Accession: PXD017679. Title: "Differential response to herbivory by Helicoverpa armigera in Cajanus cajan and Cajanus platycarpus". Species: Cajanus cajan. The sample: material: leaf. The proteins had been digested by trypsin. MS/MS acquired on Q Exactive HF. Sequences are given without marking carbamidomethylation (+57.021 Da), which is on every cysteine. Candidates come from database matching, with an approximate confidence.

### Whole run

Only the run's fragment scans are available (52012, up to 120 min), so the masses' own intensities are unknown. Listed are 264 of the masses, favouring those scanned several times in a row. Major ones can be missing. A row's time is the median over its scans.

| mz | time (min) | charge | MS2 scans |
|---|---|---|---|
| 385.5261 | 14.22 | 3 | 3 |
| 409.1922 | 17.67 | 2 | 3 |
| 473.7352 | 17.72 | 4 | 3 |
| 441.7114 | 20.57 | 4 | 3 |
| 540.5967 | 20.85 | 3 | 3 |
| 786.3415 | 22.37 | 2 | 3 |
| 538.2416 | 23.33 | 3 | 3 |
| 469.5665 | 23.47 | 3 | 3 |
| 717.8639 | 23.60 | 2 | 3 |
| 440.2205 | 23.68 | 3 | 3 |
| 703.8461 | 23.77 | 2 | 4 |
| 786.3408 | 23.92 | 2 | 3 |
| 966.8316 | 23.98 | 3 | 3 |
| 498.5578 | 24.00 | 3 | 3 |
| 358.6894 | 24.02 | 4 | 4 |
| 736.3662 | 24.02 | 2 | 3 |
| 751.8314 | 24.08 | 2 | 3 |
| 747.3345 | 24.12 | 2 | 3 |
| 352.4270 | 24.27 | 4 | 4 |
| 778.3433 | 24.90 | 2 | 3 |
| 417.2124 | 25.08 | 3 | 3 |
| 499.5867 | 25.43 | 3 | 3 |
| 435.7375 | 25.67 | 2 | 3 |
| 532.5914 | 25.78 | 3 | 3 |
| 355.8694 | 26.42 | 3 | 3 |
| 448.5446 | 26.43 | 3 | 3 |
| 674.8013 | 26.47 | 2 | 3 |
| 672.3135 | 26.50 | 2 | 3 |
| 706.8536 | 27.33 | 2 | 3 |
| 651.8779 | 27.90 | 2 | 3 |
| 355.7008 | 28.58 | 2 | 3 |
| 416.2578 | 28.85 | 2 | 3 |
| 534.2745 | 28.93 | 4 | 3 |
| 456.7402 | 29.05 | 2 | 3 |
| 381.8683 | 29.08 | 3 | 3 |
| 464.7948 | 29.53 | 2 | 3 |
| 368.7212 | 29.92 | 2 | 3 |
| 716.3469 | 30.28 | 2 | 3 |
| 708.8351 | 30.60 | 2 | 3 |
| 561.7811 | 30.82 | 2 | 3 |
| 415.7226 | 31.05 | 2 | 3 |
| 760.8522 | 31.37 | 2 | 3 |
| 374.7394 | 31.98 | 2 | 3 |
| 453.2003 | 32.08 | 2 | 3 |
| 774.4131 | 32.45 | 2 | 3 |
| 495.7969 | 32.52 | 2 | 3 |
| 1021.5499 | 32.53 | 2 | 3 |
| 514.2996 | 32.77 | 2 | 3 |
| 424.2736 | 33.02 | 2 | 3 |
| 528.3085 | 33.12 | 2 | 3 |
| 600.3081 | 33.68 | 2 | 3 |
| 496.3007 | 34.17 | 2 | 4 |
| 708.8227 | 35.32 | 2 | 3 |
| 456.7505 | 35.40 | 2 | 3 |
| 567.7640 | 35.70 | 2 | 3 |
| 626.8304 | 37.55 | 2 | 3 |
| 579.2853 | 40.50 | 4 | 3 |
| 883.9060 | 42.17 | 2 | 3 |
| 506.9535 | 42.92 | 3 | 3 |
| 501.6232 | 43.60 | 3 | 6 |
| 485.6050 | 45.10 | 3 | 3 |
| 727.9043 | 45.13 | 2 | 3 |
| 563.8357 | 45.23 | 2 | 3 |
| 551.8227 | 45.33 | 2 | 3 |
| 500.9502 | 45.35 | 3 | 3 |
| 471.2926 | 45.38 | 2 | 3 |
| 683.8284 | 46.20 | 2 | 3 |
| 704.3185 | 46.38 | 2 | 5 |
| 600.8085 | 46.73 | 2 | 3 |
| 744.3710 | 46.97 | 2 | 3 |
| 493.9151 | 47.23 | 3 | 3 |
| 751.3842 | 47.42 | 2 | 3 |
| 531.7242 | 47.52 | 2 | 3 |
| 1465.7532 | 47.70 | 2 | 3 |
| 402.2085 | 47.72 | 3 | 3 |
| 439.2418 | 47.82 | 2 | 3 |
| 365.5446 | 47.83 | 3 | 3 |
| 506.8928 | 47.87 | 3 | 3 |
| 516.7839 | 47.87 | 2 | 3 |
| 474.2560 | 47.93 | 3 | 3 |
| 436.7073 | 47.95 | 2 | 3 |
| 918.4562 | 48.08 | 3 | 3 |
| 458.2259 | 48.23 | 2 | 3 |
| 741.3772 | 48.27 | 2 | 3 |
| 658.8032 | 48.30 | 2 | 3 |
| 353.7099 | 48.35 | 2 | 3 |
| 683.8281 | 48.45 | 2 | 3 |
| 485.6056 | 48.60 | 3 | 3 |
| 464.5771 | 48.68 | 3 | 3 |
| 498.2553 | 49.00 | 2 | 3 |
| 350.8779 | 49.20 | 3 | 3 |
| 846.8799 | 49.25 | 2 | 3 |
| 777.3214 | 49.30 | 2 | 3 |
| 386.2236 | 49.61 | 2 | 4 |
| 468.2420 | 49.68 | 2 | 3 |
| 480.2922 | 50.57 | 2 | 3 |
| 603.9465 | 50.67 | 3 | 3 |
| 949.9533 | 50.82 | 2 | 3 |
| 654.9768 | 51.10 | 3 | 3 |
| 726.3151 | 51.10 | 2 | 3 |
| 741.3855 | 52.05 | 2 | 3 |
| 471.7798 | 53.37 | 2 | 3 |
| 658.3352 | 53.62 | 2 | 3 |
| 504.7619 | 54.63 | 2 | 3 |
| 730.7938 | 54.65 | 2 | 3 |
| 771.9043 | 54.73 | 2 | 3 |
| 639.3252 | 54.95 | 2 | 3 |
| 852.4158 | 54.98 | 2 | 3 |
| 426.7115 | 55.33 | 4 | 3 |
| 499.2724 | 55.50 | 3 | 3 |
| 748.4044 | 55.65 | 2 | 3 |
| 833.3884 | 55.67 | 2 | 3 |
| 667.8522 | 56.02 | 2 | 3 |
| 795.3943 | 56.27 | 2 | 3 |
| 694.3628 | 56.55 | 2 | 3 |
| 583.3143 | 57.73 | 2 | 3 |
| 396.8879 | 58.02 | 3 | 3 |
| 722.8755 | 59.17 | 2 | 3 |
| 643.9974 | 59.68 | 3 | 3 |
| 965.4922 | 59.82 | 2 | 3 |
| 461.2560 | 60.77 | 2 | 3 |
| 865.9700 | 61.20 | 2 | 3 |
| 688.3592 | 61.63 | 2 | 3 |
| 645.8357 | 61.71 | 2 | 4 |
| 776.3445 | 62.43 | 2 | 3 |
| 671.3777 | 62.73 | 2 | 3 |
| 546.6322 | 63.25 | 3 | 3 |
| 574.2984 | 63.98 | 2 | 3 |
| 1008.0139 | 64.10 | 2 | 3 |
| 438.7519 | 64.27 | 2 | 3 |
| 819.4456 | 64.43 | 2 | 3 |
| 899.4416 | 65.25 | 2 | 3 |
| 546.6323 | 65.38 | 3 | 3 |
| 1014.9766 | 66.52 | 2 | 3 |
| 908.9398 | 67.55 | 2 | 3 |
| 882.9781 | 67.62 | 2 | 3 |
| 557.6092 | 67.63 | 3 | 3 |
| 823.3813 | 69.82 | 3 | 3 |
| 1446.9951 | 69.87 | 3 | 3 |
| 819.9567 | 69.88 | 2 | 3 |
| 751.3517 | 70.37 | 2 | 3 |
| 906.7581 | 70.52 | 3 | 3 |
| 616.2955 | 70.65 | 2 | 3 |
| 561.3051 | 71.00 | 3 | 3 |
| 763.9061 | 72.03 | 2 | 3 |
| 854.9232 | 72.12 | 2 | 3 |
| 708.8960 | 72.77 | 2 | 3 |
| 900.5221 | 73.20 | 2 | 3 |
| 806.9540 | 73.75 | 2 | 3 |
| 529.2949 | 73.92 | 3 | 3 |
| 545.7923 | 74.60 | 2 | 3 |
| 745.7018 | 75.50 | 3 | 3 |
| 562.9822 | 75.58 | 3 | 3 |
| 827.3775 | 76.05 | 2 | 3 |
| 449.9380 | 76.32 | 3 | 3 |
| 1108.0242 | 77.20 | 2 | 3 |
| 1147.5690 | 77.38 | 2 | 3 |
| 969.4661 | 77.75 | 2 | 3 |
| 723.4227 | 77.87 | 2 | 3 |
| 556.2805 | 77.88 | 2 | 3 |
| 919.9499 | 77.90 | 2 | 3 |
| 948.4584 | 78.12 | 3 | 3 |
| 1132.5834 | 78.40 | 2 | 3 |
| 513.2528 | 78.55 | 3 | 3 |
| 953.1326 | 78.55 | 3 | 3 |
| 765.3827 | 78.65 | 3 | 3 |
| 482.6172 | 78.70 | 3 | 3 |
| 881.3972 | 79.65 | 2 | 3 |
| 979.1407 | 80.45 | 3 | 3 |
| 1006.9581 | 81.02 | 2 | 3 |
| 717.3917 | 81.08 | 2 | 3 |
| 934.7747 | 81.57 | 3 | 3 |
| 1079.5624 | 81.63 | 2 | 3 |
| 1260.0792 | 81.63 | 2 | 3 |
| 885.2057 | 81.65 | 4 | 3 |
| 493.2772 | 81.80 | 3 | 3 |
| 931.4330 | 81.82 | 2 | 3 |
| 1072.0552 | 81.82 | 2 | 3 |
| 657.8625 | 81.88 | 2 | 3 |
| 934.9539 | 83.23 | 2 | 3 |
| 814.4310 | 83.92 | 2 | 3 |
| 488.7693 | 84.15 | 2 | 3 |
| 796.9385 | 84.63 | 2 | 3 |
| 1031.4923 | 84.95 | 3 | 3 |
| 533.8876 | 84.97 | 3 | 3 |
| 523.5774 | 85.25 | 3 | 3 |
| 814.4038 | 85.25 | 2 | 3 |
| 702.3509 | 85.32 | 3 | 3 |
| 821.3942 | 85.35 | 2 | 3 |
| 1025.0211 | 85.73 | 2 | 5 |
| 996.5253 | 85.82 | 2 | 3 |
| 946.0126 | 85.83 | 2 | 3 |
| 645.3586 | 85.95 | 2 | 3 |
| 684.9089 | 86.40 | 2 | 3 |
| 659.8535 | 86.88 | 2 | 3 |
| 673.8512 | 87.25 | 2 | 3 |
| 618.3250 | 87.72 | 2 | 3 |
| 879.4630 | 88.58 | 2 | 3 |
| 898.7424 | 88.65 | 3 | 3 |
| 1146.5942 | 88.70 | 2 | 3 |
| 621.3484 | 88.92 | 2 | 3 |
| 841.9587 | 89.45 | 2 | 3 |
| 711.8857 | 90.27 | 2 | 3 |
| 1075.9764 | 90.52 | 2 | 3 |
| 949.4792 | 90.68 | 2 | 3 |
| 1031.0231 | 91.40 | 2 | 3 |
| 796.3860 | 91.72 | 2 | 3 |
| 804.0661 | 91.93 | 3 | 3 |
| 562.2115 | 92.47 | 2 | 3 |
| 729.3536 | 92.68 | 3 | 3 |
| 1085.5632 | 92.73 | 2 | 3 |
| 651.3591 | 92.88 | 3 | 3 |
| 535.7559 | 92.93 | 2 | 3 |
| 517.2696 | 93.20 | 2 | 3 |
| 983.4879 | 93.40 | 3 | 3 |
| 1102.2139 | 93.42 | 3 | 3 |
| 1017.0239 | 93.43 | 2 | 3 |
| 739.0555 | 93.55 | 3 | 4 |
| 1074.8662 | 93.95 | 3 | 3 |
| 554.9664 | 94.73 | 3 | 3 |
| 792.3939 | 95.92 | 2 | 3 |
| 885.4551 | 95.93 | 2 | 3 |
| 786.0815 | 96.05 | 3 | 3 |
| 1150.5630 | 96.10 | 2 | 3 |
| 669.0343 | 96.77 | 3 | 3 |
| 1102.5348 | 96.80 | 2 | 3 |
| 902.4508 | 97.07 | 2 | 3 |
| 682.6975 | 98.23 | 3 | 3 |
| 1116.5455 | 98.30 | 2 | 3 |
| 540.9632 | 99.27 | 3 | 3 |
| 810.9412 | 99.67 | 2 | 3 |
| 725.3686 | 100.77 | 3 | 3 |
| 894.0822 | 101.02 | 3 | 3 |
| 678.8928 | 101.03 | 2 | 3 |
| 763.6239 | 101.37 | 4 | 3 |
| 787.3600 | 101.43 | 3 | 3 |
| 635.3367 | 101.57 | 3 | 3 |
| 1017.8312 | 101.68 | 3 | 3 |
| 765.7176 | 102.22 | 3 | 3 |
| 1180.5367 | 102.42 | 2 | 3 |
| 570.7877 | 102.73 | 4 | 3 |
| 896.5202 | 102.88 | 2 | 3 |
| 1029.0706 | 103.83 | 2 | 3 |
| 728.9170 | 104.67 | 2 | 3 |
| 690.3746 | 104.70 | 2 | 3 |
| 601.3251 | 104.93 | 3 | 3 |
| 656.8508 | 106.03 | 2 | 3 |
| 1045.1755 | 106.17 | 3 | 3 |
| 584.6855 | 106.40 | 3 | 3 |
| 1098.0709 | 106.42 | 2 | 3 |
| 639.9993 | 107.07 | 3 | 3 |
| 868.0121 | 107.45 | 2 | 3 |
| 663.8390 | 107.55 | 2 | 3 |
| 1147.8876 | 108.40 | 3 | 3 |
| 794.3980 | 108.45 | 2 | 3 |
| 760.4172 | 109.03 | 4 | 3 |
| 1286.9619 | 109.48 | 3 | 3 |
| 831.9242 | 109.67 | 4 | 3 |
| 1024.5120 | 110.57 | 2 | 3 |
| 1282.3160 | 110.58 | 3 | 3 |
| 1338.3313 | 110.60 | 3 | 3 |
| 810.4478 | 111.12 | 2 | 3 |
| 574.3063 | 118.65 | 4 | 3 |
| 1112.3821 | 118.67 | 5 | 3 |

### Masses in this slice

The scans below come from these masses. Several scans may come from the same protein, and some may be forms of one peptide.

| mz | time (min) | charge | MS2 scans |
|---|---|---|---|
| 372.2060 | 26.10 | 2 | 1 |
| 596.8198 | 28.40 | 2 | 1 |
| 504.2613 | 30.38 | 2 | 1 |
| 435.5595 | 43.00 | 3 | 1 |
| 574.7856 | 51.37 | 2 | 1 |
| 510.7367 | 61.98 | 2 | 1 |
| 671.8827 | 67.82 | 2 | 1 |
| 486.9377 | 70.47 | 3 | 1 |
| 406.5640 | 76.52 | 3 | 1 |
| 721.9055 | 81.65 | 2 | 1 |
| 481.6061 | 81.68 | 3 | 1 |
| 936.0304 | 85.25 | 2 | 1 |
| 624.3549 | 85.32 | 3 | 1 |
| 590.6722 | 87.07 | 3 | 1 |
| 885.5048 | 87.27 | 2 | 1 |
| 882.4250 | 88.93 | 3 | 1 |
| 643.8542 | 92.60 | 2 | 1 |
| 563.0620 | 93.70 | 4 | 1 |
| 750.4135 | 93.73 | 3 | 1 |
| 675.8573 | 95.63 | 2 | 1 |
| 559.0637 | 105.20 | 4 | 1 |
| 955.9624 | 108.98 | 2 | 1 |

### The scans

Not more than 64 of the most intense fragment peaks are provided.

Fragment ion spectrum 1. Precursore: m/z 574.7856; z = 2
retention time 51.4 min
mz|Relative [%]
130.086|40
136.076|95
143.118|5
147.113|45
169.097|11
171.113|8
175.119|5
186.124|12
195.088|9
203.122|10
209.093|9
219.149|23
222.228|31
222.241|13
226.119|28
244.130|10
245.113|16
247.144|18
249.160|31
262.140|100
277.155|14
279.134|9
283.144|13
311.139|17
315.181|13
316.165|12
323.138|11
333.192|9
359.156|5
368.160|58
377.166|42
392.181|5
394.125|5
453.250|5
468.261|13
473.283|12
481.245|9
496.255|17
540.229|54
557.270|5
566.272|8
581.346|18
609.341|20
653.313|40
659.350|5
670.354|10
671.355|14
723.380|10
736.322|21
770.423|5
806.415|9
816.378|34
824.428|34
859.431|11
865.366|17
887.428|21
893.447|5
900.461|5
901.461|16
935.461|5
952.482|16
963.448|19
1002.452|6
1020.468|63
Peptide matches:
1. KGFYLYDDK, 99%
Protein: Glyoxysomal fatty acid beta-oxidation multifunctional protein MFP-a (KK1_004404, A0A151STI5)
Peak assignments:
m/z 130.086: y1-NH3
m/z 136.076: imm. Y
m/z 147.113: y1
m/z 169.097: b2-NH3
m/z 186.124: b2
m/z 244.130: y2-H2O
m/z 245.113: y2-NH3
m/z 249.160: YL-CO internal
m/z 262.140: y2
m/z 277.155: YL internal
m/z 283.144: FY-CO internal
m/z 311.139: FY internal
m/z 315.181: b3-H2O
m/z 316.165: b3-NH3
m/z 333.192: b3
m/z 359.156: y3-H2O
m/z 368.160: GFY internal
m/z 377.166: y3
m/z 392.181: LYD internal
m/z 394.125: YDD internal
m/z 468.261: a4
m/z 481.245: GFYL internal
m/z 496.255: b4
m/z 540.229: y4
m/z 566.272: p-NH3++
m/z 581.346: a5
m/z 609.341: b5
m/z 653.313: y5
m/z 816.378: y6
m/z 859.431: a7
m/z 887.428: b7
m/z 963.448: y7
m/z 1002.452: b8
m/z 1020.468: y8

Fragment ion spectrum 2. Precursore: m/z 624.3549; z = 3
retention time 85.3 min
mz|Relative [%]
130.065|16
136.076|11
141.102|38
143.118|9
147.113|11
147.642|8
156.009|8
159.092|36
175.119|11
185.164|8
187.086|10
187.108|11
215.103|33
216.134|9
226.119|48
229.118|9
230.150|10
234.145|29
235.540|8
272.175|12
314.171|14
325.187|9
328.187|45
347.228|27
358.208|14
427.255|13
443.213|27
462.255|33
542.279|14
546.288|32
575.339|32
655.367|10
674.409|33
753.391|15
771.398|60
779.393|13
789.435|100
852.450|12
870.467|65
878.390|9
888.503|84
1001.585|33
Peptide matches:
1. TKQTSPQVIVDVLDISK, 99%
Protein: Glyoxysomal fatty acid beta-oxidation multifunctional protein MFP-a (KK1_004404, A0A151STI5)
Peak assignments:
m/z 147.113: y1
m/z 187.108: VD-CO internal
m/z 215.103: VD internal
m/z 216.134: y2-H2O
m/z 226.119: PQ internal
m/z 229.118: LD internal
m/z 230.150: b2
m/z 234.145: y2
m/z 314.171: VDV internal
m/z 325.187: PQV internal
m/z 328.187: IVD internal
m/z 347.228: y3
m/z 358.208: b3
m/z 427.255: VIVD internal
m/z 443.213: DVLD internal
m/z 462.255: y4
m/z 546.288: b5
m/z 575.339: y5
m/z 674.409: y6
m/z 753.391: b7-H2O
m/z 771.398: b7
m/z 789.435: y7
m/z 852.450: b8-H2O
m/z 870.467: b8
m/z 888.503: y8
m/z 1001.585: y9

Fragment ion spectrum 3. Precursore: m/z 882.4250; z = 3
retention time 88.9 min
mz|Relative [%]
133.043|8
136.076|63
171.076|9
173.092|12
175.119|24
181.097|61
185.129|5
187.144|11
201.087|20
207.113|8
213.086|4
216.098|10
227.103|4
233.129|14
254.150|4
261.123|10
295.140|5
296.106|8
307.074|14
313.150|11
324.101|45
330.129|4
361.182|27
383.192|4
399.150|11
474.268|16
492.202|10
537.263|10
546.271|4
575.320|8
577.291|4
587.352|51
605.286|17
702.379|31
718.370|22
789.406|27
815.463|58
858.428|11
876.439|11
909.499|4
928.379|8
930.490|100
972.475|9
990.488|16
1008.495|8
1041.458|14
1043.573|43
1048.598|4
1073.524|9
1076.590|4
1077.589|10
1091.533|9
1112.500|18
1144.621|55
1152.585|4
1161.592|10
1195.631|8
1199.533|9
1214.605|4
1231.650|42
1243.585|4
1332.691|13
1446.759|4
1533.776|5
Peptide matches:
1. YCPPHCILASNTSTIDLDLIGER, 99%
Protein: Glyoxysomal fatty acid beta-oxidation multifunctional protein MFP-a (KK1_004404, A0A151STI5)
Peak assignments:
m/z 133.043: imm. C(cam)
m/z 136.076: imm. Y
m/z 175.119: y1
m/z 181.097: y3++
m/z 185.129: LA internal
m/z 216.098: NT internal
m/z 296.106: a2
m/z 324.101: b2
m/z 361.182: y3
m/z 399.150: b6-H2O++
m/z 474.268: y4
m/z 492.202: CPPH internal
m/z 587.352: y5
m/z 605.286: PPHCI internal
m/z 702.379: y6
m/z 718.370: PPHCIL internal
m/z 815.463: y7
m/z 928.379: b7
m/z 930.490: y8
m/z 1041.458: b8
m/z 1043.573: y9
m/z 1112.500: b9
m/z 1144.621: y10
m/z 1152.585: y21-H2O++
m/z 1161.592: y21++
m/z 1199.533: b10
m/z 1231.650: y11
m/z 1332.691: y12
m/z 1533.776: y14

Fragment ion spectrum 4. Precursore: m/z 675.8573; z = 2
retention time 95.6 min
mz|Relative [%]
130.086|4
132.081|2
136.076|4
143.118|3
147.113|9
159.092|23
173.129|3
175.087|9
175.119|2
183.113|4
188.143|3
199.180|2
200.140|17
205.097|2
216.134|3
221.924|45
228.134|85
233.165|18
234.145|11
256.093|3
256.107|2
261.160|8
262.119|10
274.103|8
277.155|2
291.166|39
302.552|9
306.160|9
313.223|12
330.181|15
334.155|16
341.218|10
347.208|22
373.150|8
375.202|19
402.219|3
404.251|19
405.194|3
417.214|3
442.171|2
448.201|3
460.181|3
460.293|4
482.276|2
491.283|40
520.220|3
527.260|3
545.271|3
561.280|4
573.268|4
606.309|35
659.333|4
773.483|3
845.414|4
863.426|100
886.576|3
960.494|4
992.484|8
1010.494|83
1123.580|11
Peptide matches:
1. GGIIFWADSLGSK, 99%
Protein: Glyoxysomal fatty acid beta-oxidation multifunctional protein MFP-a (KK1_004404, A0A151STI5)
Peak assignments:
m/z 130.086: y1-NH3
m/z 147.113: y1
m/z 159.092: imm. W
m/z 200.140: a3
m/z 216.134: y2-H2O
m/z 228.134: b3
m/z 233.165: IF-CO internal
m/z 234.145: y2
m/z 256.093: ADS-H2O internal
m/z 261.160: IF internal
m/z 274.103: ADS internal
m/z 291.166: y3
m/z 306.160: FW-CO internal
m/z 313.223: a4
m/z 334.155: FW internal
m/z 341.218: b4
m/z 373.150: WAD internal
m/z 404.251: y4
m/z 405.194: FWA internal
m/z 460.181: WADS internal
m/z 491.283: y5
m/z 520.220: FWAD internal
m/z 606.309: y6
m/z 659.333: y7-H2O
m/z 845.414: y8-H2O
m/z 863.426: y8
m/z 992.484: y9-H2O
m/z 1010.494: y9
m/z 1123.580: y10

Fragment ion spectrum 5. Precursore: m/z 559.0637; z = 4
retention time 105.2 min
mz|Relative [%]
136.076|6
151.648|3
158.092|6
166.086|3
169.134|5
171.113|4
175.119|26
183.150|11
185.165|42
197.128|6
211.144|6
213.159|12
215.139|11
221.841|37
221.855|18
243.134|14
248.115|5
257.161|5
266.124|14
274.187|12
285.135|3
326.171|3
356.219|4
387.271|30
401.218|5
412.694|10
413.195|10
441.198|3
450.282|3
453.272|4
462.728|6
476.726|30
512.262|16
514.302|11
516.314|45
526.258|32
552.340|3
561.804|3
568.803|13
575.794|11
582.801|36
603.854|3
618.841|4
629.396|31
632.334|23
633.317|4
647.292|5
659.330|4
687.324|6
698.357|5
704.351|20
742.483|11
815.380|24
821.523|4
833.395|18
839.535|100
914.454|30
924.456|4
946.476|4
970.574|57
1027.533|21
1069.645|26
Peptide matches:
1. IVGAHFFSPAHVMPLLEIVR, 99%
Protein: Glyoxysomal fatty acid beta-oxidation multifunctional protein MFP-a (KK1_004404, A0A151STI5)
Peak assignments:
m/z 158.092: y1-NH3
m/z 175.119: y1
m/z 183.150: PL-CO internal
m/z 185.165: a2
m/z 211.144: PL internal
m/z 213.159: b2
m/z 215.139: LE-CO internal
m/z 243.134: LE internal
m/z 257.161: y2-NH3
m/z 266.124: GAH internal
m/z 274.187: y2
m/z 285.135: HF internal
m/z 356.219: LLE internal
m/z 387.271: y3
m/z 413.195: GAHF internal
m/z 453.272: PLLE internal
m/z 516.314: y4
m/z 582.801: b11++
m/z 603.854: y10++
m/z 629.396: y5
m/z 632.334: b12++
m/z 633.317: PAHVMP internal
m/z 742.483: y6
m/z 821.523: y7-H2O
m/z 839.535: y7
m/z 970.574: y8
m/z 1027.533: b10
m/z 1069.645: y9

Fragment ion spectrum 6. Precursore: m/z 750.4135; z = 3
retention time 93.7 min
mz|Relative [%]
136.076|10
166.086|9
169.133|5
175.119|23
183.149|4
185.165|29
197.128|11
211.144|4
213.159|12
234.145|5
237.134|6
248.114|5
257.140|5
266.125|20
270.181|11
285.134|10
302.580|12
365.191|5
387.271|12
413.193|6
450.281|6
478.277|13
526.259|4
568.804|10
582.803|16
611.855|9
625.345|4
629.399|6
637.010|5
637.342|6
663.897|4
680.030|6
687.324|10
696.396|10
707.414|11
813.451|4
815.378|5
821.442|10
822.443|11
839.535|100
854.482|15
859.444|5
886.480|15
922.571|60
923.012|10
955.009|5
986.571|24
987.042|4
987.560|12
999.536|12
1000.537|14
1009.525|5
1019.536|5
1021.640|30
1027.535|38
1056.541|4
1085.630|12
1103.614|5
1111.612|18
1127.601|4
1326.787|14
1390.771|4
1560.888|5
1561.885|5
Compared with scan 5, the neutral mass is about 15.99 Da heavier. The peaks in common include scan 5's b2, b10, b11++, y1, y3, y5 and y7. Moved by the same mass, divided by the ion's charge: scan 5's y8 to 986.571, y9 to 1085.630, y10++ to 611.855.
Peptide matches:
1. IVGAHFFSPAHVM(ox)PLLEIVR, 99%
Protein: Glyoxysomal fatty acid beta-oxidation multifunctional protein MFP-a (KK1_004404, A0A151STI5)
Peak assignments:
m/z 175.119: y1
m/z 183.149: PL-CO internal
m/z 185.165: a2
m/z 211.144: PL internal
m/z 213.159: b2
m/z 237.134: HV internal
m/z 257.140: HF-CO internal
m/z 266.125: GAH internal
m/z 270.181: b3
m/z 285.134: HF internal
m/z 365.191: VGAH internal
m/z 387.271: y3
m/z 413.193: GAHF internal
m/z 450.281: a5
m/z 478.277: b5
m/z 582.803: b11++
m/z 611.855: y10++
m/z 625.345: b6
m/z 629.399: y5
m/z 839.535: y7
m/z 854.482: y15-CH4SO++
m/z 859.444: b8
m/z 886.480: y15++
m/z 922.571: y8-CH4SO
m/z 923.012: y16-CH4SO++
m/z 955.009: y16++
m/z 986.571: y8
m/z 999.536: a10
m/z 1000.537: a10 isotope
m/z 1009.525: b10-H2O
m/z 1021.640: y9-CH4SO
m/z 1027.535: b10
m/z 1085.630: y9
m/z 1326.787: y12-CH4SO
m/z 1560.888: y14-CH4SO
m/z 1561.885: y14-CH4SO isotope

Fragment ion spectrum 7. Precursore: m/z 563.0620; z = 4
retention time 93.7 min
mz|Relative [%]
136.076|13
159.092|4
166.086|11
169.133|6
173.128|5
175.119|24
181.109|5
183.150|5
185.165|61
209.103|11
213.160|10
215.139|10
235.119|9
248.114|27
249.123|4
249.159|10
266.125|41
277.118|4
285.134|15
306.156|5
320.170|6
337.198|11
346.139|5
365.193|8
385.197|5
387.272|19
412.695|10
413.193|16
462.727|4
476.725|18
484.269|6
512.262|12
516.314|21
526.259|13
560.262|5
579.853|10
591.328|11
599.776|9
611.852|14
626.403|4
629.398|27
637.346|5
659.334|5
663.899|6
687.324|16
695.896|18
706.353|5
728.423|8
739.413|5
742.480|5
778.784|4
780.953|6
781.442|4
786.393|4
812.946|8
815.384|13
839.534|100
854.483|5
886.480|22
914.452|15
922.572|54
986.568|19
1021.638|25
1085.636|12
Same neutral mass as scan 6, in a different charge state and at about the same time. The peaks in common include scan 6's y1, y3, y5, y7, y8, y9, y10++ and y15++.
Peptide matches:
1. IVGAHFFSPAHVM(ox)PLLEIVR, 99%
Protein: Glyoxysomal fatty acid beta-oxidation multifunctional protein MFP-a (KK1_004404, A0A151STI5)
Peak assignments:
m/z 175.119: y1
m/z 181.109: AH-CO internal
m/z 185.165: a2
m/z 209.103: AH internal
m/z 213.160: b2
m/z 266.125: GAH internal
m/z 285.134: HF internal
m/z 306.156: PAH internal
m/z 365.193: VGAH internal
m/z 387.272: y3
m/z 413.193: GAHF internal
m/z 516.314: y4
m/z 579.853: y10-CH4SO++
m/z 591.328: y15+++
m/z 611.852: y10++
m/z 629.398: y5
m/z 663.899: y12-CH4SO++
m/z 695.896: y12++
m/z 739.413: y13++
m/z 742.480: y6
m/z 812.946: y14++
m/z 839.534: y7
m/z 854.483: y15-CH4SO++
m/z 886.480: y15++
m/z 922.572: y8-CH4SO
m/z 986.568: y8
m/z 1021.638: y9-CH4SO
m/z 1085.636: y9

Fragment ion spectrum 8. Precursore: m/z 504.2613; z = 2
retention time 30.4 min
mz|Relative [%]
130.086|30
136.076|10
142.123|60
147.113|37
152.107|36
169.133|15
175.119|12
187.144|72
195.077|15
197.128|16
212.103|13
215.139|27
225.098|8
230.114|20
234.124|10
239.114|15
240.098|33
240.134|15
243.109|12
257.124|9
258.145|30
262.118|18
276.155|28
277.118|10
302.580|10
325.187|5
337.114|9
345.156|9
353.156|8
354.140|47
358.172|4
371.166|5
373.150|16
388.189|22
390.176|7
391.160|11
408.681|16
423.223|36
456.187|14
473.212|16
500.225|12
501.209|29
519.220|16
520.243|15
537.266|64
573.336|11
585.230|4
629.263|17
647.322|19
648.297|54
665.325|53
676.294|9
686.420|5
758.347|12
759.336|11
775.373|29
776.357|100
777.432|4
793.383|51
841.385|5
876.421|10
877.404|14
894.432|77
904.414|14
Peptide matches:
1. LTQQNFEK, 99%
Protein: Glyoxysomal fatty acid beta-oxidation multifunctional protein MFP-a (KK1_004404, A0A151STI5)
Peak assignments:
m/z 130.086: y1-NH3
m/z 147.113: y1
m/z 187.144: a2
m/z 197.128: b2-H2O
m/z 212.103: TQ-H2O internal
m/z 215.139: b2
m/z 230.114: TQ internal
m/z 234.124: NF-CO internal
m/z 243.109: QN internal
m/z 257.124: QQ internal
m/z 258.145: y2-H2O
m/z 262.118: NF internal
m/z 276.155: y2
m/z 277.118: FE internal
m/z 325.187: b3-H2O
m/z 358.172: TQQ internal
m/z 371.166: QQN internal
m/z 373.150: NFE-H2O internal
m/z 388.189: y6-H2O++
m/z 390.176: QNF internal
m/z 391.160: NFE internal
m/z 423.223: y3
m/z 519.220: QNFE internal
m/z 520.243: y4-NH3
m/z 537.266: y4
m/z 648.297: y5-NH3
m/z 665.325: y5
m/z 775.373: y6-H2O
m/z 776.357: y6-NH3
m/z 793.383: y6
m/z 876.421: y7-H2O
m/z 877.404: y7-NH3
m/z 894.432: y7

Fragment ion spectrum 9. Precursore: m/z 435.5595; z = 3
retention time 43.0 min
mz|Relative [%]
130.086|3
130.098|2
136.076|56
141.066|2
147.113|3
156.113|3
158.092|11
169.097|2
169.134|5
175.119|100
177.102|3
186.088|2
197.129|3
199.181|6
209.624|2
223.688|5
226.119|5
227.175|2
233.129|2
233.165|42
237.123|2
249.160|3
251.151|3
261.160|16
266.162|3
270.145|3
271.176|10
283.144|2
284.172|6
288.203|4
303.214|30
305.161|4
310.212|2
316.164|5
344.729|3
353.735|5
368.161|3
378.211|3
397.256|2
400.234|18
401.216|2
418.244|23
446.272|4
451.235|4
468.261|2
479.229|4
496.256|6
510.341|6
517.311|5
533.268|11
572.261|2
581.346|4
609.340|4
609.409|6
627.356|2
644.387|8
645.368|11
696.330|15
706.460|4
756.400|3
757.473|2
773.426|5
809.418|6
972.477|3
Relative to scan 1, the neutral mass is about 156.10 Da heavier. Recurring here: scan 1's b4 and b5. Shifted by that mass: that scan's y1 to 303.214 (y2 here), y2 to 418.244 (y3 here), y3 to 533.268 (y4 here), y4 to 696.330 (y5 here), y5 to 809.418 (y6 here).
Peptide matches:
1. KGFYLYDDKR, 99%
Protein: Glyoxysomal fatty acid beta-oxidation multifunctional protein MFP-a (KK1_004404, A0A151STI5)
Peak assignments:
m/z 136.076: imm. Y
m/z 158.092: y1-NH3
m/z 169.097: b2-NH3
m/z 175.119: y1
m/z 209.624: y3++
m/z 303.214: y2
m/z 316.164: b3-NH3
m/z 368.161: GFY internal
m/z 400.234: y3-H2O
m/z 401.216: y3-NH3
m/z 418.244: y3
m/z 468.261: a4
m/z 479.229: b4-NH3
m/z 496.256: b4
m/z 533.268: y4
m/z 581.346: a5
m/z 609.340: b5
m/z 696.330: y5
m/z 809.418: y6
m/z 972.477: y7

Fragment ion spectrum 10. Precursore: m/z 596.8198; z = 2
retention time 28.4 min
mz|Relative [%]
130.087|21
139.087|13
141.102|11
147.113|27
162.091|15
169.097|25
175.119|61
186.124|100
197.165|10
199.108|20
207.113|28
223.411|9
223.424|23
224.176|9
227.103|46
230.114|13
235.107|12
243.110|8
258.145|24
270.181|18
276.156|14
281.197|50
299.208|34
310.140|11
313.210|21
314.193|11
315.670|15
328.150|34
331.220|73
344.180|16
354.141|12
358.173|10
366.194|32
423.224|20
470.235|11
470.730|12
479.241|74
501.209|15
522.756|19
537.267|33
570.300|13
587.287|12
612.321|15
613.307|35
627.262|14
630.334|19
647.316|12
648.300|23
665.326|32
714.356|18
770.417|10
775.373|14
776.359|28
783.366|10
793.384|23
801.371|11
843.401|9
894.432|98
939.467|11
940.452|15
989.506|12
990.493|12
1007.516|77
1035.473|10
Relative to scan 8, the neutral mass is about 185.12 Da heavier. Recurring here: scan 8's y1, y2, y3, y4, y5, y6 and y7.
Peptide matches:
1. GKLTQQNFEK, 99%
Protein: Glyoxysomal fatty acid beta-oxidation multifunctional protein MFP-a (KK1_004404, A0A151STI5)
Peak assignments:
m/z 130.087: y1-NH3
m/z 147.113: y1
m/z 169.097: b2-NH3
m/z 186.124: b2
m/z 230.114: TQ internal
m/z 243.110: QN internal
m/z 258.145: y2-H2O
m/z 276.156: y2
m/z 281.197: b3-H2O
m/z 299.208: b3
m/z 358.173: TQQ internal
m/z 423.224: y3
m/z 537.267: y4
m/z 647.316: y5-H2O
m/z 648.300: y5-NH3
m/z 665.326: y5
m/z 770.417: b7
m/z 775.373: y6-H2O
m/z 776.359: y6-NH3
m/z 793.384: y6
m/z 894.432: y7
m/z 989.506: y8-H2O
m/z 990.493: y8-NH3
m/z 1007.516: y8

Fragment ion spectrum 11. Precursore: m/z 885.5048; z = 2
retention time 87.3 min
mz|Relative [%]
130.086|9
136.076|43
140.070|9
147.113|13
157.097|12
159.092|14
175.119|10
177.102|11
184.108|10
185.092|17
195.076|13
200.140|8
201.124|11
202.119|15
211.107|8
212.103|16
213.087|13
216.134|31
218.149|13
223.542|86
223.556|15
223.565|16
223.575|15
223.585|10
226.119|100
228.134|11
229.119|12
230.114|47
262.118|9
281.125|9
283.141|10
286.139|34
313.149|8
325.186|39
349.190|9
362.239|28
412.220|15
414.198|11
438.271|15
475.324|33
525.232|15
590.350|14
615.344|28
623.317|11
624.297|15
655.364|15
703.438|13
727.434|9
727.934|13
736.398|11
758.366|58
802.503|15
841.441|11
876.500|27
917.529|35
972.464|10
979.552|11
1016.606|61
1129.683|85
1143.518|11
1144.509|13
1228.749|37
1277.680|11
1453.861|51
Peptide matches:
1. QTSPQVIVDVLDISKK, 99%
Protein: Glyoxysomal fatty acid beta-oxidation multifunctional protein MFP-a (KK1_004404, A0A151STI5)
Peak assignments:
m/z 130.086: y1-NH3
m/z 147.113: y1
m/z 157.097: SP-CO internal
m/z 185.092: SP internal
m/z 200.140: QV-CO internal
m/z 201.124: IS internal
m/z 202.119: a2
m/z 212.103: b2-H2O
m/z 213.087: b2-NH3
m/z 216.134: SK internal
m/z 226.119: PQ internal
m/z 228.134: QV internal
m/z 229.119: LD internal
m/z 230.114: b2
m/z 286.139: TSP internal
m/z 313.149: SPQ internal
m/z 325.186: PQV internal
m/z 362.239: y3
m/z 412.220: SPQV internal
m/z 414.198: b4
m/z 438.271: PQVI internal
m/z 475.324: y4
m/z 525.232: b5-NH3
m/z 590.350: y5
m/z 623.317: b6-H2O
m/z 624.297: b6-NH3
m/z 703.438: y6
m/z 727.434: y13++
m/z 727.934: y13++ isotope
m/z 736.398: b7-H2O
m/z 802.503: y7
m/z 876.500: p-H2O++
m/z 917.529: y8
m/z 1016.606: y9
m/z 1129.683: y10
m/z 1228.749: y11
m/z 1277.680: b12-H2O
m/z 1453.861: y13

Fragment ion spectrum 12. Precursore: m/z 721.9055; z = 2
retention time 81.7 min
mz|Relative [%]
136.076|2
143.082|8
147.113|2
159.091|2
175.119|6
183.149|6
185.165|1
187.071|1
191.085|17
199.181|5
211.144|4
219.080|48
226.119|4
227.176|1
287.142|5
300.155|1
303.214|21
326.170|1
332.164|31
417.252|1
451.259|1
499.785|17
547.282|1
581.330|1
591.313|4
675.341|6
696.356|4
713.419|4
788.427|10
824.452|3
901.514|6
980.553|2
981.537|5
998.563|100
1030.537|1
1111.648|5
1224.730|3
Peptide matches:
1. SMLIPLLQEDKR, 99%
Protein: Glyoxysomal fatty acid beta-oxidation multifunctional protein MFP-a (KK1_004404, A0A151STI5)
Peak assignments:
m/z 175.119: y1
m/z 183.149: IP-CO internal
m/z 191.085: a2
m/z 199.181: LI-CO internal
m/z 211.144: IP internal
m/z 219.080: b2
m/z 227.176: LI internal
m/z 303.214: y2
m/z 332.164: b3
m/z 451.259: y7++
m/z 499.785: y8++
m/z 547.282: y4
m/z 581.330: PLLQE internal
m/z 675.341: y5
m/z 696.356: PLLQED internal
m/z 788.427: y6
m/z 901.514: y7
m/z 980.553: y8-H2O
m/z 981.537: y8-NH3
m/z 998.563: y8
m/z 1111.648: y9
m/z 1224.730: y10

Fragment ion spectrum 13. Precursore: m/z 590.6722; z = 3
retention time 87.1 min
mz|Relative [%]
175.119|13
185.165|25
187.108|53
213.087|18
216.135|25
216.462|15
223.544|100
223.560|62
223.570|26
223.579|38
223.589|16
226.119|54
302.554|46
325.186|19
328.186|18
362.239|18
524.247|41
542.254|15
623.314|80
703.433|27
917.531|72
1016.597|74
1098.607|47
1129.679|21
The same neutral mass as scan 11, in a different charge state and at about the same time. Shared peaks include that scan's y3, y6, y8, y9 and y10.
Peptide matches:
1. QTSPQVIVDVLDISKK, 90%
Protein: Glyoxysomal fatty acid beta-oxidation multifunctional protein MFP-a (KK1_004404, A0A151STI5)
Peak assignments:
m/z 213.087: b2-NH3
m/z 325.186: PQV internal
m/z 328.186: IVD internal
m/z 362.239: y3
m/z 524.247: b5-H2O
m/z 542.254: b5
m/z 623.314: b6-H2O
m/z 703.433: y6
m/z 917.531: y8
m/z 1016.597: y9
m/z 1129.679: y10

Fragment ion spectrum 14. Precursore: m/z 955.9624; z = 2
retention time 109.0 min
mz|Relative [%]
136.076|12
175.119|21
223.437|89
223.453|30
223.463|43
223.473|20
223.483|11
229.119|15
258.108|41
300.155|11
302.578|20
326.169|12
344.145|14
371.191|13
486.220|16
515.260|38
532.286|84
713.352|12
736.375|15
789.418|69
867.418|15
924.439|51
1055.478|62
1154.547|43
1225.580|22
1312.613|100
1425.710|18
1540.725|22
Peptide matches:
1. AADLDISAVMGMGFPPYR, 99%
Protein: Glyoxysomal fatty acid beta-oxidation multifunctional protein MFP-a (KK1_004404, A0A151STI5)
Peak assignments:
m/z 136.076: imm. Y
m/z 175.119: y1
m/z 229.119: DL internal
m/z 258.108: b3
m/z 300.155: ADL internal
m/z 344.145: DLD internal
m/z 371.191: b4
m/z 486.220: b5
m/z 515.260: y4-NH3
m/z 532.286: y4
m/z 713.352: y13++
m/z 736.375: y6
m/z 867.418: y7
m/z 924.439: y8
m/z 1055.478: y9
m/z 1154.547: y10
m/z 1225.580: y11
m/z 1312.613: y12
m/z 1425.710: y13
m/z 1540.725: y14

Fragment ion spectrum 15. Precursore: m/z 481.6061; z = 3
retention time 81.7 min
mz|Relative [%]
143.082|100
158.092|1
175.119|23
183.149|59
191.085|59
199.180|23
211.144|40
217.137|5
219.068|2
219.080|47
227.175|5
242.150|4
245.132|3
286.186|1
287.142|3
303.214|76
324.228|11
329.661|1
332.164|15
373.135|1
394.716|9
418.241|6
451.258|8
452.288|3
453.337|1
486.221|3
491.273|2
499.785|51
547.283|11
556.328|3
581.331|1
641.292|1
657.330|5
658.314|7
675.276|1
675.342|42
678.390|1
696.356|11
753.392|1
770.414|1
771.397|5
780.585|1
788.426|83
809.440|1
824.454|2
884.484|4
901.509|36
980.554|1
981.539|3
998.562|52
Same neutral mass as scan 12, in a different charge state and at about the same time. Shared peaks include scan 12's y2, y4, y5, y6, y7, y7++, y8 and y8++.
Peptide matches:
1. SMLIPLLQEDKR, 99%
Protein: Glyoxysomal fatty acid beta-oxidation multifunctional protein MFP-a (KK1_004404, A0A151STI5)
Peak assignments:
m/z 158.092: y1-NH3
m/z 175.119: y1
m/z 183.149: IP-CO internal
m/z 191.085: a2
m/z 199.180: LI-CO internal
m/z 211.144: IP internal
m/z 217.137: ML-CO internal
m/z 219.080: b2
m/z 227.175: LI internal
m/z 242.150: LQ internal
m/z 245.132: ML internal
m/z 286.186: y2-NH3
m/z 303.214: y2
m/z 324.228: LIP internal
m/z 329.661: y5-NH3++
m/z 332.164: b3
m/z 373.135: QED internal
m/z 394.716: y6++
m/z 418.241: y3
m/z 451.258: y7++
m/z 452.288: PLLQ internal
m/z 486.221: LQED internal
m/z 491.273: y8-NH3++
m/z 499.785: y8++
m/z 547.283: y4
m/z 556.328: y9++
m/z 581.331: PLLQE internal
m/z 657.330: y5-H2O
m/z 658.314: y5-NH3
m/z 675.342: y5
m/z 678.390: y11++
m/z 696.356: PLLQED internal
m/z 770.414: y6-H2O
m/z 771.397: y6-NH3
m/z 788.426: y6
m/z 884.484: y7-NH3
m/z 901.509: y7
m/z 980.554: y8-H2O
m/z 981.539: y8-NH3
m/z 998.562: y8

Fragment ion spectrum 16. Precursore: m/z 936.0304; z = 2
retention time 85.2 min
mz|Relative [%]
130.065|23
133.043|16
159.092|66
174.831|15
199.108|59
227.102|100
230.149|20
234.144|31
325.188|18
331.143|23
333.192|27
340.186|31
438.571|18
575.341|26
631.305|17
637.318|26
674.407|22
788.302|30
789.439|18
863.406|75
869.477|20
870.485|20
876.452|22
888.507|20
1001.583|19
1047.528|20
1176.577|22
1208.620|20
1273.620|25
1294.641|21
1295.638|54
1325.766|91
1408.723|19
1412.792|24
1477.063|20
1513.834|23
The same neutral mass as scan 2, in a different charge state and at about the same time. Shared peaks include scan 2's b2, y2, y5, y6, y7, y8 and y9.
Peptide matches:
1. TKQTSPQVIVDVLDISK, 99%
Protein: Glyoxysomal fatty acid beta-oxidation multifunctional protein MFP-a (KK1_004404, A0A151STI5)
Peak assignments:
m/z 230.149: b2
m/z 234.144: y2
m/z 325.188: PQV internal
m/z 575.341: y5
m/z 674.407: y6
m/z 789.439: y7
m/z 870.485: y8-H2O
m/z 888.507: y8
m/z 1001.583: y9
m/z 1325.766: y12
m/z 1412.792: y13
m/z 1513.834: y14

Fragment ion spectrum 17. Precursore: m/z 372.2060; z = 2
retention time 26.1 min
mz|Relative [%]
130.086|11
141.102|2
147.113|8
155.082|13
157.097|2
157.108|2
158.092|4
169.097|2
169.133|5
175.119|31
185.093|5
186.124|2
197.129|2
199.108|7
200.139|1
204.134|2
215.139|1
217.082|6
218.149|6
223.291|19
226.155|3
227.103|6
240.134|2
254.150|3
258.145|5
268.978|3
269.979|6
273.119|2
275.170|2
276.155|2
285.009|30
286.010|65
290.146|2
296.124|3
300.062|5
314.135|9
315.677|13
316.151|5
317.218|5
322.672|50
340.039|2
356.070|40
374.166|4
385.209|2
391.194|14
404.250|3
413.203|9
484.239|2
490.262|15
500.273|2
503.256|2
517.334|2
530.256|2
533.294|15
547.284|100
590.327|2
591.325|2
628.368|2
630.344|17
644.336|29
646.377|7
Peptide matches:
1. VPGVTDR, 99%
Protein: Glyoxysomal fatty acid beta-oxidation multifunctional protein MFP-a (KK1_004404, A0A151STI5)
Peak assignments:
m/z 155.082: PG internal
m/z 157.097: GV internal
m/z 157.108: y1-H2O
m/z 158.092: y1-NH3
m/z 169.133: a2
m/z 175.119: y1
m/z 197.129: b2
m/z 217.082: TD internal
m/z 226.155: a3
m/z 240.134: GVT-H2O internal
m/z 254.150: b3
m/z 258.145: GVT internal
m/z 273.119: y2-NH3
m/z 290.146: y2
m/z 316.151: VTD internal
m/z 322.672: y6++
m/z 374.166: y3-NH3
m/z 391.194: y3
m/z 490.262: y4
m/z 530.256: y5-NH3
m/z 547.284: y5
m/z 644.336: y6

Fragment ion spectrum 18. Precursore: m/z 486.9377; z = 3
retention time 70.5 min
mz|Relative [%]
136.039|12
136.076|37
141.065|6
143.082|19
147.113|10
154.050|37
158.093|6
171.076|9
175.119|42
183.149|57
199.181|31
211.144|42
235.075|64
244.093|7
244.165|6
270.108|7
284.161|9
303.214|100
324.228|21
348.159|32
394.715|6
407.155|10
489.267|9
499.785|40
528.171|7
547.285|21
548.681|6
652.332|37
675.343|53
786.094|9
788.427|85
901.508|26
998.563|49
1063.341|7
Compared with scan 15, the neutral mass is about 15.99 Da heavier. Shared peaks include that scan's y2, y4, y5, y6, y6++, y7, y8 and y8++. Moved by the same mass: that scan's b2 to 235.075, b3 to 348.159.
Peptide matches:
1. SM(ox)LIPLLQEDKR, 99%
Protein: Glyoxysomal fatty acid beta-oxidation multifunctional protein MFP-a (KK1_004404, A0A151STI5)
Peak assignments:
m/z 158.093: y1-NH3
m/z 171.076: b2-CH4SO
m/z 175.119: y1
m/z 183.149: IP-CO internal
m/z 211.144: IP internal
m/z 235.075: b2
m/z 284.161: b3-CH4SO
m/z 303.214: y2
m/z 324.228: LIP internal
m/z 348.159: b3
m/z 394.715: y6++
m/z 499.785: y8++
m/z 547.285: y4
m/z 675.343: y5
m/z 788.427: y6
m/z 901.508: y7
m/z 998.563: y8

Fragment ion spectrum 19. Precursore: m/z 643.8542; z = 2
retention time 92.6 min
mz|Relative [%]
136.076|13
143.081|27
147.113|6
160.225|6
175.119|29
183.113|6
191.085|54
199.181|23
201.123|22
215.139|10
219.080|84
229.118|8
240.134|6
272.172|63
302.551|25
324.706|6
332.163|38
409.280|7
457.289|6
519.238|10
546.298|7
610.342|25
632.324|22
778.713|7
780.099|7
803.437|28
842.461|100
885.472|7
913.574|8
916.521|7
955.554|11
Against scan 12, the neutral mass is about 156.10 Da lighter. Shared peaks include that scan's b2 and b3. Moved by the same mass: scan 12's y2 to 147.113 (y1 here), y5 to 519.238 (y4 here), y6 to 632.324 (y5 here), y8 to 842.461 (y7 here), y9 to 955.554 (y8 here).
Peptide matches:
1. SMLIPLLQEDK, 99%
Protein: Glyoxysomal fatty acid beta-oxidation multifunctional protein MFP-a (KK1_004404, A0A151STI5)
Peak assignments:
m/z 147.113: y1
m/z 191.085: a2
m/z 219.080: b2
m/z 332.163: b3
m/z 519.238: y4
m/z 632.324: y5
m/z 842.461: y7
m/z 955.554: y8

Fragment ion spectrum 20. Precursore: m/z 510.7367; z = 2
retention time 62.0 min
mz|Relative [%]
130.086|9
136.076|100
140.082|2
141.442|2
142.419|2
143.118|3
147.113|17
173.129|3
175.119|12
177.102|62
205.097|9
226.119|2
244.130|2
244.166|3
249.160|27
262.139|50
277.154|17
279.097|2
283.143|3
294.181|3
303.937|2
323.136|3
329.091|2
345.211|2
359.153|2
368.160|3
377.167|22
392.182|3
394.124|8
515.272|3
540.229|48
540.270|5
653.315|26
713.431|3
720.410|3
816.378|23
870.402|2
Relative to scan 1, this peptide measures about 128.10 Da lighter. Recurring here: scan 1's y1, y2, y3, y4, y5 and y6. Moved by the same mass: scan 1's b3 to 205.097 (b2 here), b4 to 368.160 (b3 here).
Peptide matches:
1. GFYLYDDK, 99%
Protein: Glyoxysomal fatty acid beta-oxidation multifunctional protein MFP-a (KK1_004404, A0A151STI5)
Peak assignments:
m/z 130.086: y1-NH3
m/z 136.076: imm. Y
m/z 147.113: y1
m/z 177.102: a2
m/z 205.097: b2
m/z 244.130: y2-H2O
m/z 249.160: YL-CO internal
m/z 262.139: y2
m/z 277.154: YL internal
m/z 279.097: YD internal
m/z 359.153: y3-H2O
m/z 368.160: b3
m/z 377.167: y3
m/z 392.182: LYD internal
m/z 394.124: YDD internal
m/z 540.229: y4
m/z 653.315: y5
m/z 816.378: y6

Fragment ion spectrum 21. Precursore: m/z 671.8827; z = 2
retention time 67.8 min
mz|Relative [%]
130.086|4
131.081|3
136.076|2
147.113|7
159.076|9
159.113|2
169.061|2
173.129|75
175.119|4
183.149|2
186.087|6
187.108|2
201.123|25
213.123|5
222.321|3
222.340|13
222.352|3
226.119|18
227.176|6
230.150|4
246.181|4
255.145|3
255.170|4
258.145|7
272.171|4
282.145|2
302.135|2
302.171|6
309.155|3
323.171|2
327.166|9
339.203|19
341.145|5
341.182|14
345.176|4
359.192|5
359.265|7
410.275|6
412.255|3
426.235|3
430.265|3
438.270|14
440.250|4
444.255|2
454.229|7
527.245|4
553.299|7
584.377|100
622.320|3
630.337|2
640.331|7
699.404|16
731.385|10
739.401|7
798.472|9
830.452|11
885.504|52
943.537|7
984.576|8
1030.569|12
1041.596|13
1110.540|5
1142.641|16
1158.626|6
Peptide matches:
1. SITGVSVDPQLVK, 99%
Protein: Glyoxysomal fatty acid beta-oxidation multifunctional protein MFP-a (KK1_004404, A0A151STI5)
Peak assignments:
m/z 130.086: y1-NH3
m/z 131.081: TG-CO internal
m/z 147.113: y1
m/z 159.076: TG internal
m/z 159.113: VS-CO internal
m/z 173.129: a2
m/z 187.108: VS internal
m/z 201.123: b2
m/z 226.119: PQ internal
m/z 246.181: y2
m/z 258.145: TGV internal
m/z 302.135: SVD internal
m/z 302.171: b3
m/z 339.203: PQL internal
m/z 341.145: DPQ internal
m/z 341.182: b4-H2O
m/z 345.176: TGVS internal
m/z 359.192: b4
m/z 359.265: y3
m/z 438.270: PQLV internal
m/z 440.250: b5-H2O
m/z 454.229: DPQL internal
m/z 584.377: y5
m/z 699.404: y6
m/z 798.472: y7
m/z 885.504: y8
m/z 984.576: y9
m/z 1041.596: y10
m/z 1142.641: y11

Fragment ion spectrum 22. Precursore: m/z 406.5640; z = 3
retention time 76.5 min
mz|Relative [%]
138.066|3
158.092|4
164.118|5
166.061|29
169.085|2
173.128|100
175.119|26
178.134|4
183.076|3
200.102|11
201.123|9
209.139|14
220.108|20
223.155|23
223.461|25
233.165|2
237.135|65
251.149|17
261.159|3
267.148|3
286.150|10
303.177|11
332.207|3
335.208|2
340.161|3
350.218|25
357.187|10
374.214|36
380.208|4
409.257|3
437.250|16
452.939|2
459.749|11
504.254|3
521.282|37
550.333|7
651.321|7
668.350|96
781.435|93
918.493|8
Peptide matches:
1. SLVHIFFAQR, 99%
Protein: Glyoxysomal fatty acid beta-oxidation multifunctional protein MFP-a (KK1_004404, A0A151STI5)
Peak assignments:
m/z 158.092: y1-NH3
m/z 173.128: a2
m/z 175.119: y1
m/z 200.102: AQ internal
m/z 201.123: b2
m/z 209.139: VH-CO internal
m/z 223.155: HI-CO internal
m/z 233.165: IF-CO internal
m/z 237.135: VH internal
m/z 251.149: HI internal
m/z 261.159: IF internal
m/z 286.150: y2-NH3
m/z 303.177: y2
m/z 350.218: LVH internal
m/z 357.187: y3-NH3
m/z 374.214: y3
m/z 409.257: a4
m/z 437.250: b4
m/z 459.749: y7++
m/z 504.254: y4-NH3
m/z 521.282: y4
m/z 550.333: b5
m/z 651.321: y5-NH3
m/z 668.350: y5
m/z 781.435: y6
m/z 918.493: y7

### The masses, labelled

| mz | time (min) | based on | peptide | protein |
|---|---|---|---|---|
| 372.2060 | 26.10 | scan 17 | VPGVTDR | Glyoxysomal fatty acid beta-oxidation multifunctional protein MFP-a (A0A151STI5) |
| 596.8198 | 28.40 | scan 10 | GKLTQQNFEK | Glyoxysomal fatty acid beta-oxidation multifunctional protein MFP-a (A0A151STI5) |
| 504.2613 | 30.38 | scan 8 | LTQQNFEK | Glyoxysomal fatty acid beta-oxidation multifunctional protein MFP-a (A0A151STI5) |
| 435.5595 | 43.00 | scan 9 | KGFYLYDDKR | Glyoxysomal fatty acid beta-oxidation multifunctional protein MFP-a (A0A151STI5) |
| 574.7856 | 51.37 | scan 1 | KGFYLYDDK | Glyoxysomal fatty acid beta-oxidation multifunctional protein MFP-a (A0A151STI5) |
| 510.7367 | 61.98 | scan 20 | GFYLYDDK | Glyoxysomal fatty acid beta-oxidation multifunctional protein MFP-a (A0A151STI5) |
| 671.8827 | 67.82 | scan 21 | SITGVSVDPQLVK | Glyoxysomal fatty acid beta-oxidation multifunctional protein MFP-a (A0A151STI5) |
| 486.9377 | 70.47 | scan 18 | SM(ox)LIPLLQEDKR | Glyoxysomal fatty acid beta-oxidation multifunctional protein MFP-a (A0A151STI5) |
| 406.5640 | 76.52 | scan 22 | SLVHIFFAQR | Glyoxysomal fatty acid beta-oxidation multifunctional protein MFP-a (A0A151STI5) |
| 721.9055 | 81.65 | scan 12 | SMLIPLLQEDKR | Glyoxysomal fatty acid beta-oxidation multifunctional protein MFP-a (A0A151STI5) |
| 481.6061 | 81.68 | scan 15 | SMLIPLLQEDKR | Glyoxysomal fatty acid beta-oxidation multifunctional protein MFP-a (A0A151STI5) |
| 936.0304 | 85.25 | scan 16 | TKQTSPQVIVDVLDISK | Glyoxysomal fatty acid beta-oxidation multifunctional protein MFP-a (A0A151STI5) |
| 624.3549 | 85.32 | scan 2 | TKQTSPQVIVDVLDISK | Glyoxysomal fatty acid beta-oxidation multifunctional protein MFP-a (A0A151STI5) |
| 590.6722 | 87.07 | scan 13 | QTSPQVIVDVLDISKK | Glyoxysomal fatty acid beta-oxidation multifunctional protein MFP-a (A0A151STI5) |
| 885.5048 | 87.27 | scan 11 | QTSPQVIVDVLDISKK | Glyoxysomal fatty acid beta-oxidation multifunctional protein MFP-a (A0A151STI5) |
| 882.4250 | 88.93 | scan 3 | YCPPHCILASNTSTIDLDLIGER | Glyoxysomal fatty acid beta-oxidation multifunctional protein MFP-a (A0A151STI5) |
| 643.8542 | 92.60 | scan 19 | SMLIPLLQEDK | Glyoxysomal fatty acid beta-oxidation multifunctional protein MFP-a (A0A151STI5) |
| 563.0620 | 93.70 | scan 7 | IVGAHFFSPAHVM(ox)PLLEIVR | Glyoxysomal fatty acid beta-oxidation multifunctional protein MFP-a (A0A151STI5) |
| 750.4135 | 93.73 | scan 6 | IVGAHFFSPAHVM(ox)PLLEIVR | Glyoxysomal fatty acid beta-oxidation multifunctional protein MFP-a (A0A151STI5) |
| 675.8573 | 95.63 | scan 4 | GGIIFWADSLGSK | Glyoxysomal fatty acid beta-oxidation multifunctional protein MFP-a (A0A151STI5) |
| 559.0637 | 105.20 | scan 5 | IVGAHFFSPAHVMPLLEIVR | Glyoxysomal fatty acid beta-oxidation multifunctional protein MFP-a (A0A151STI5) |
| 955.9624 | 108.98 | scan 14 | AADLDISAVMGMGFPPYR | Glyoxysomal fatty acid beta-oxidation multifunctional protein MFP-a (A0A151STI5) |

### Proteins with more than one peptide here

- Scans 1, 2, 3, 4, 5, 6, 7, 8, 9, 10, 11, 12, 13, 14, 15, 16, 17, 18, 19, 20, 21 and 22: 16 peptides of Glyoxysomal fatty acid beta-oxidation multifunctional protein MFP-a (KK1_004404, A0A151STI5). These scans cover residues 279-288, 293-299, 360-369, 410-432, 439-476, 559-570, 577-586, 603-615 and 645-675 of its 759 residues.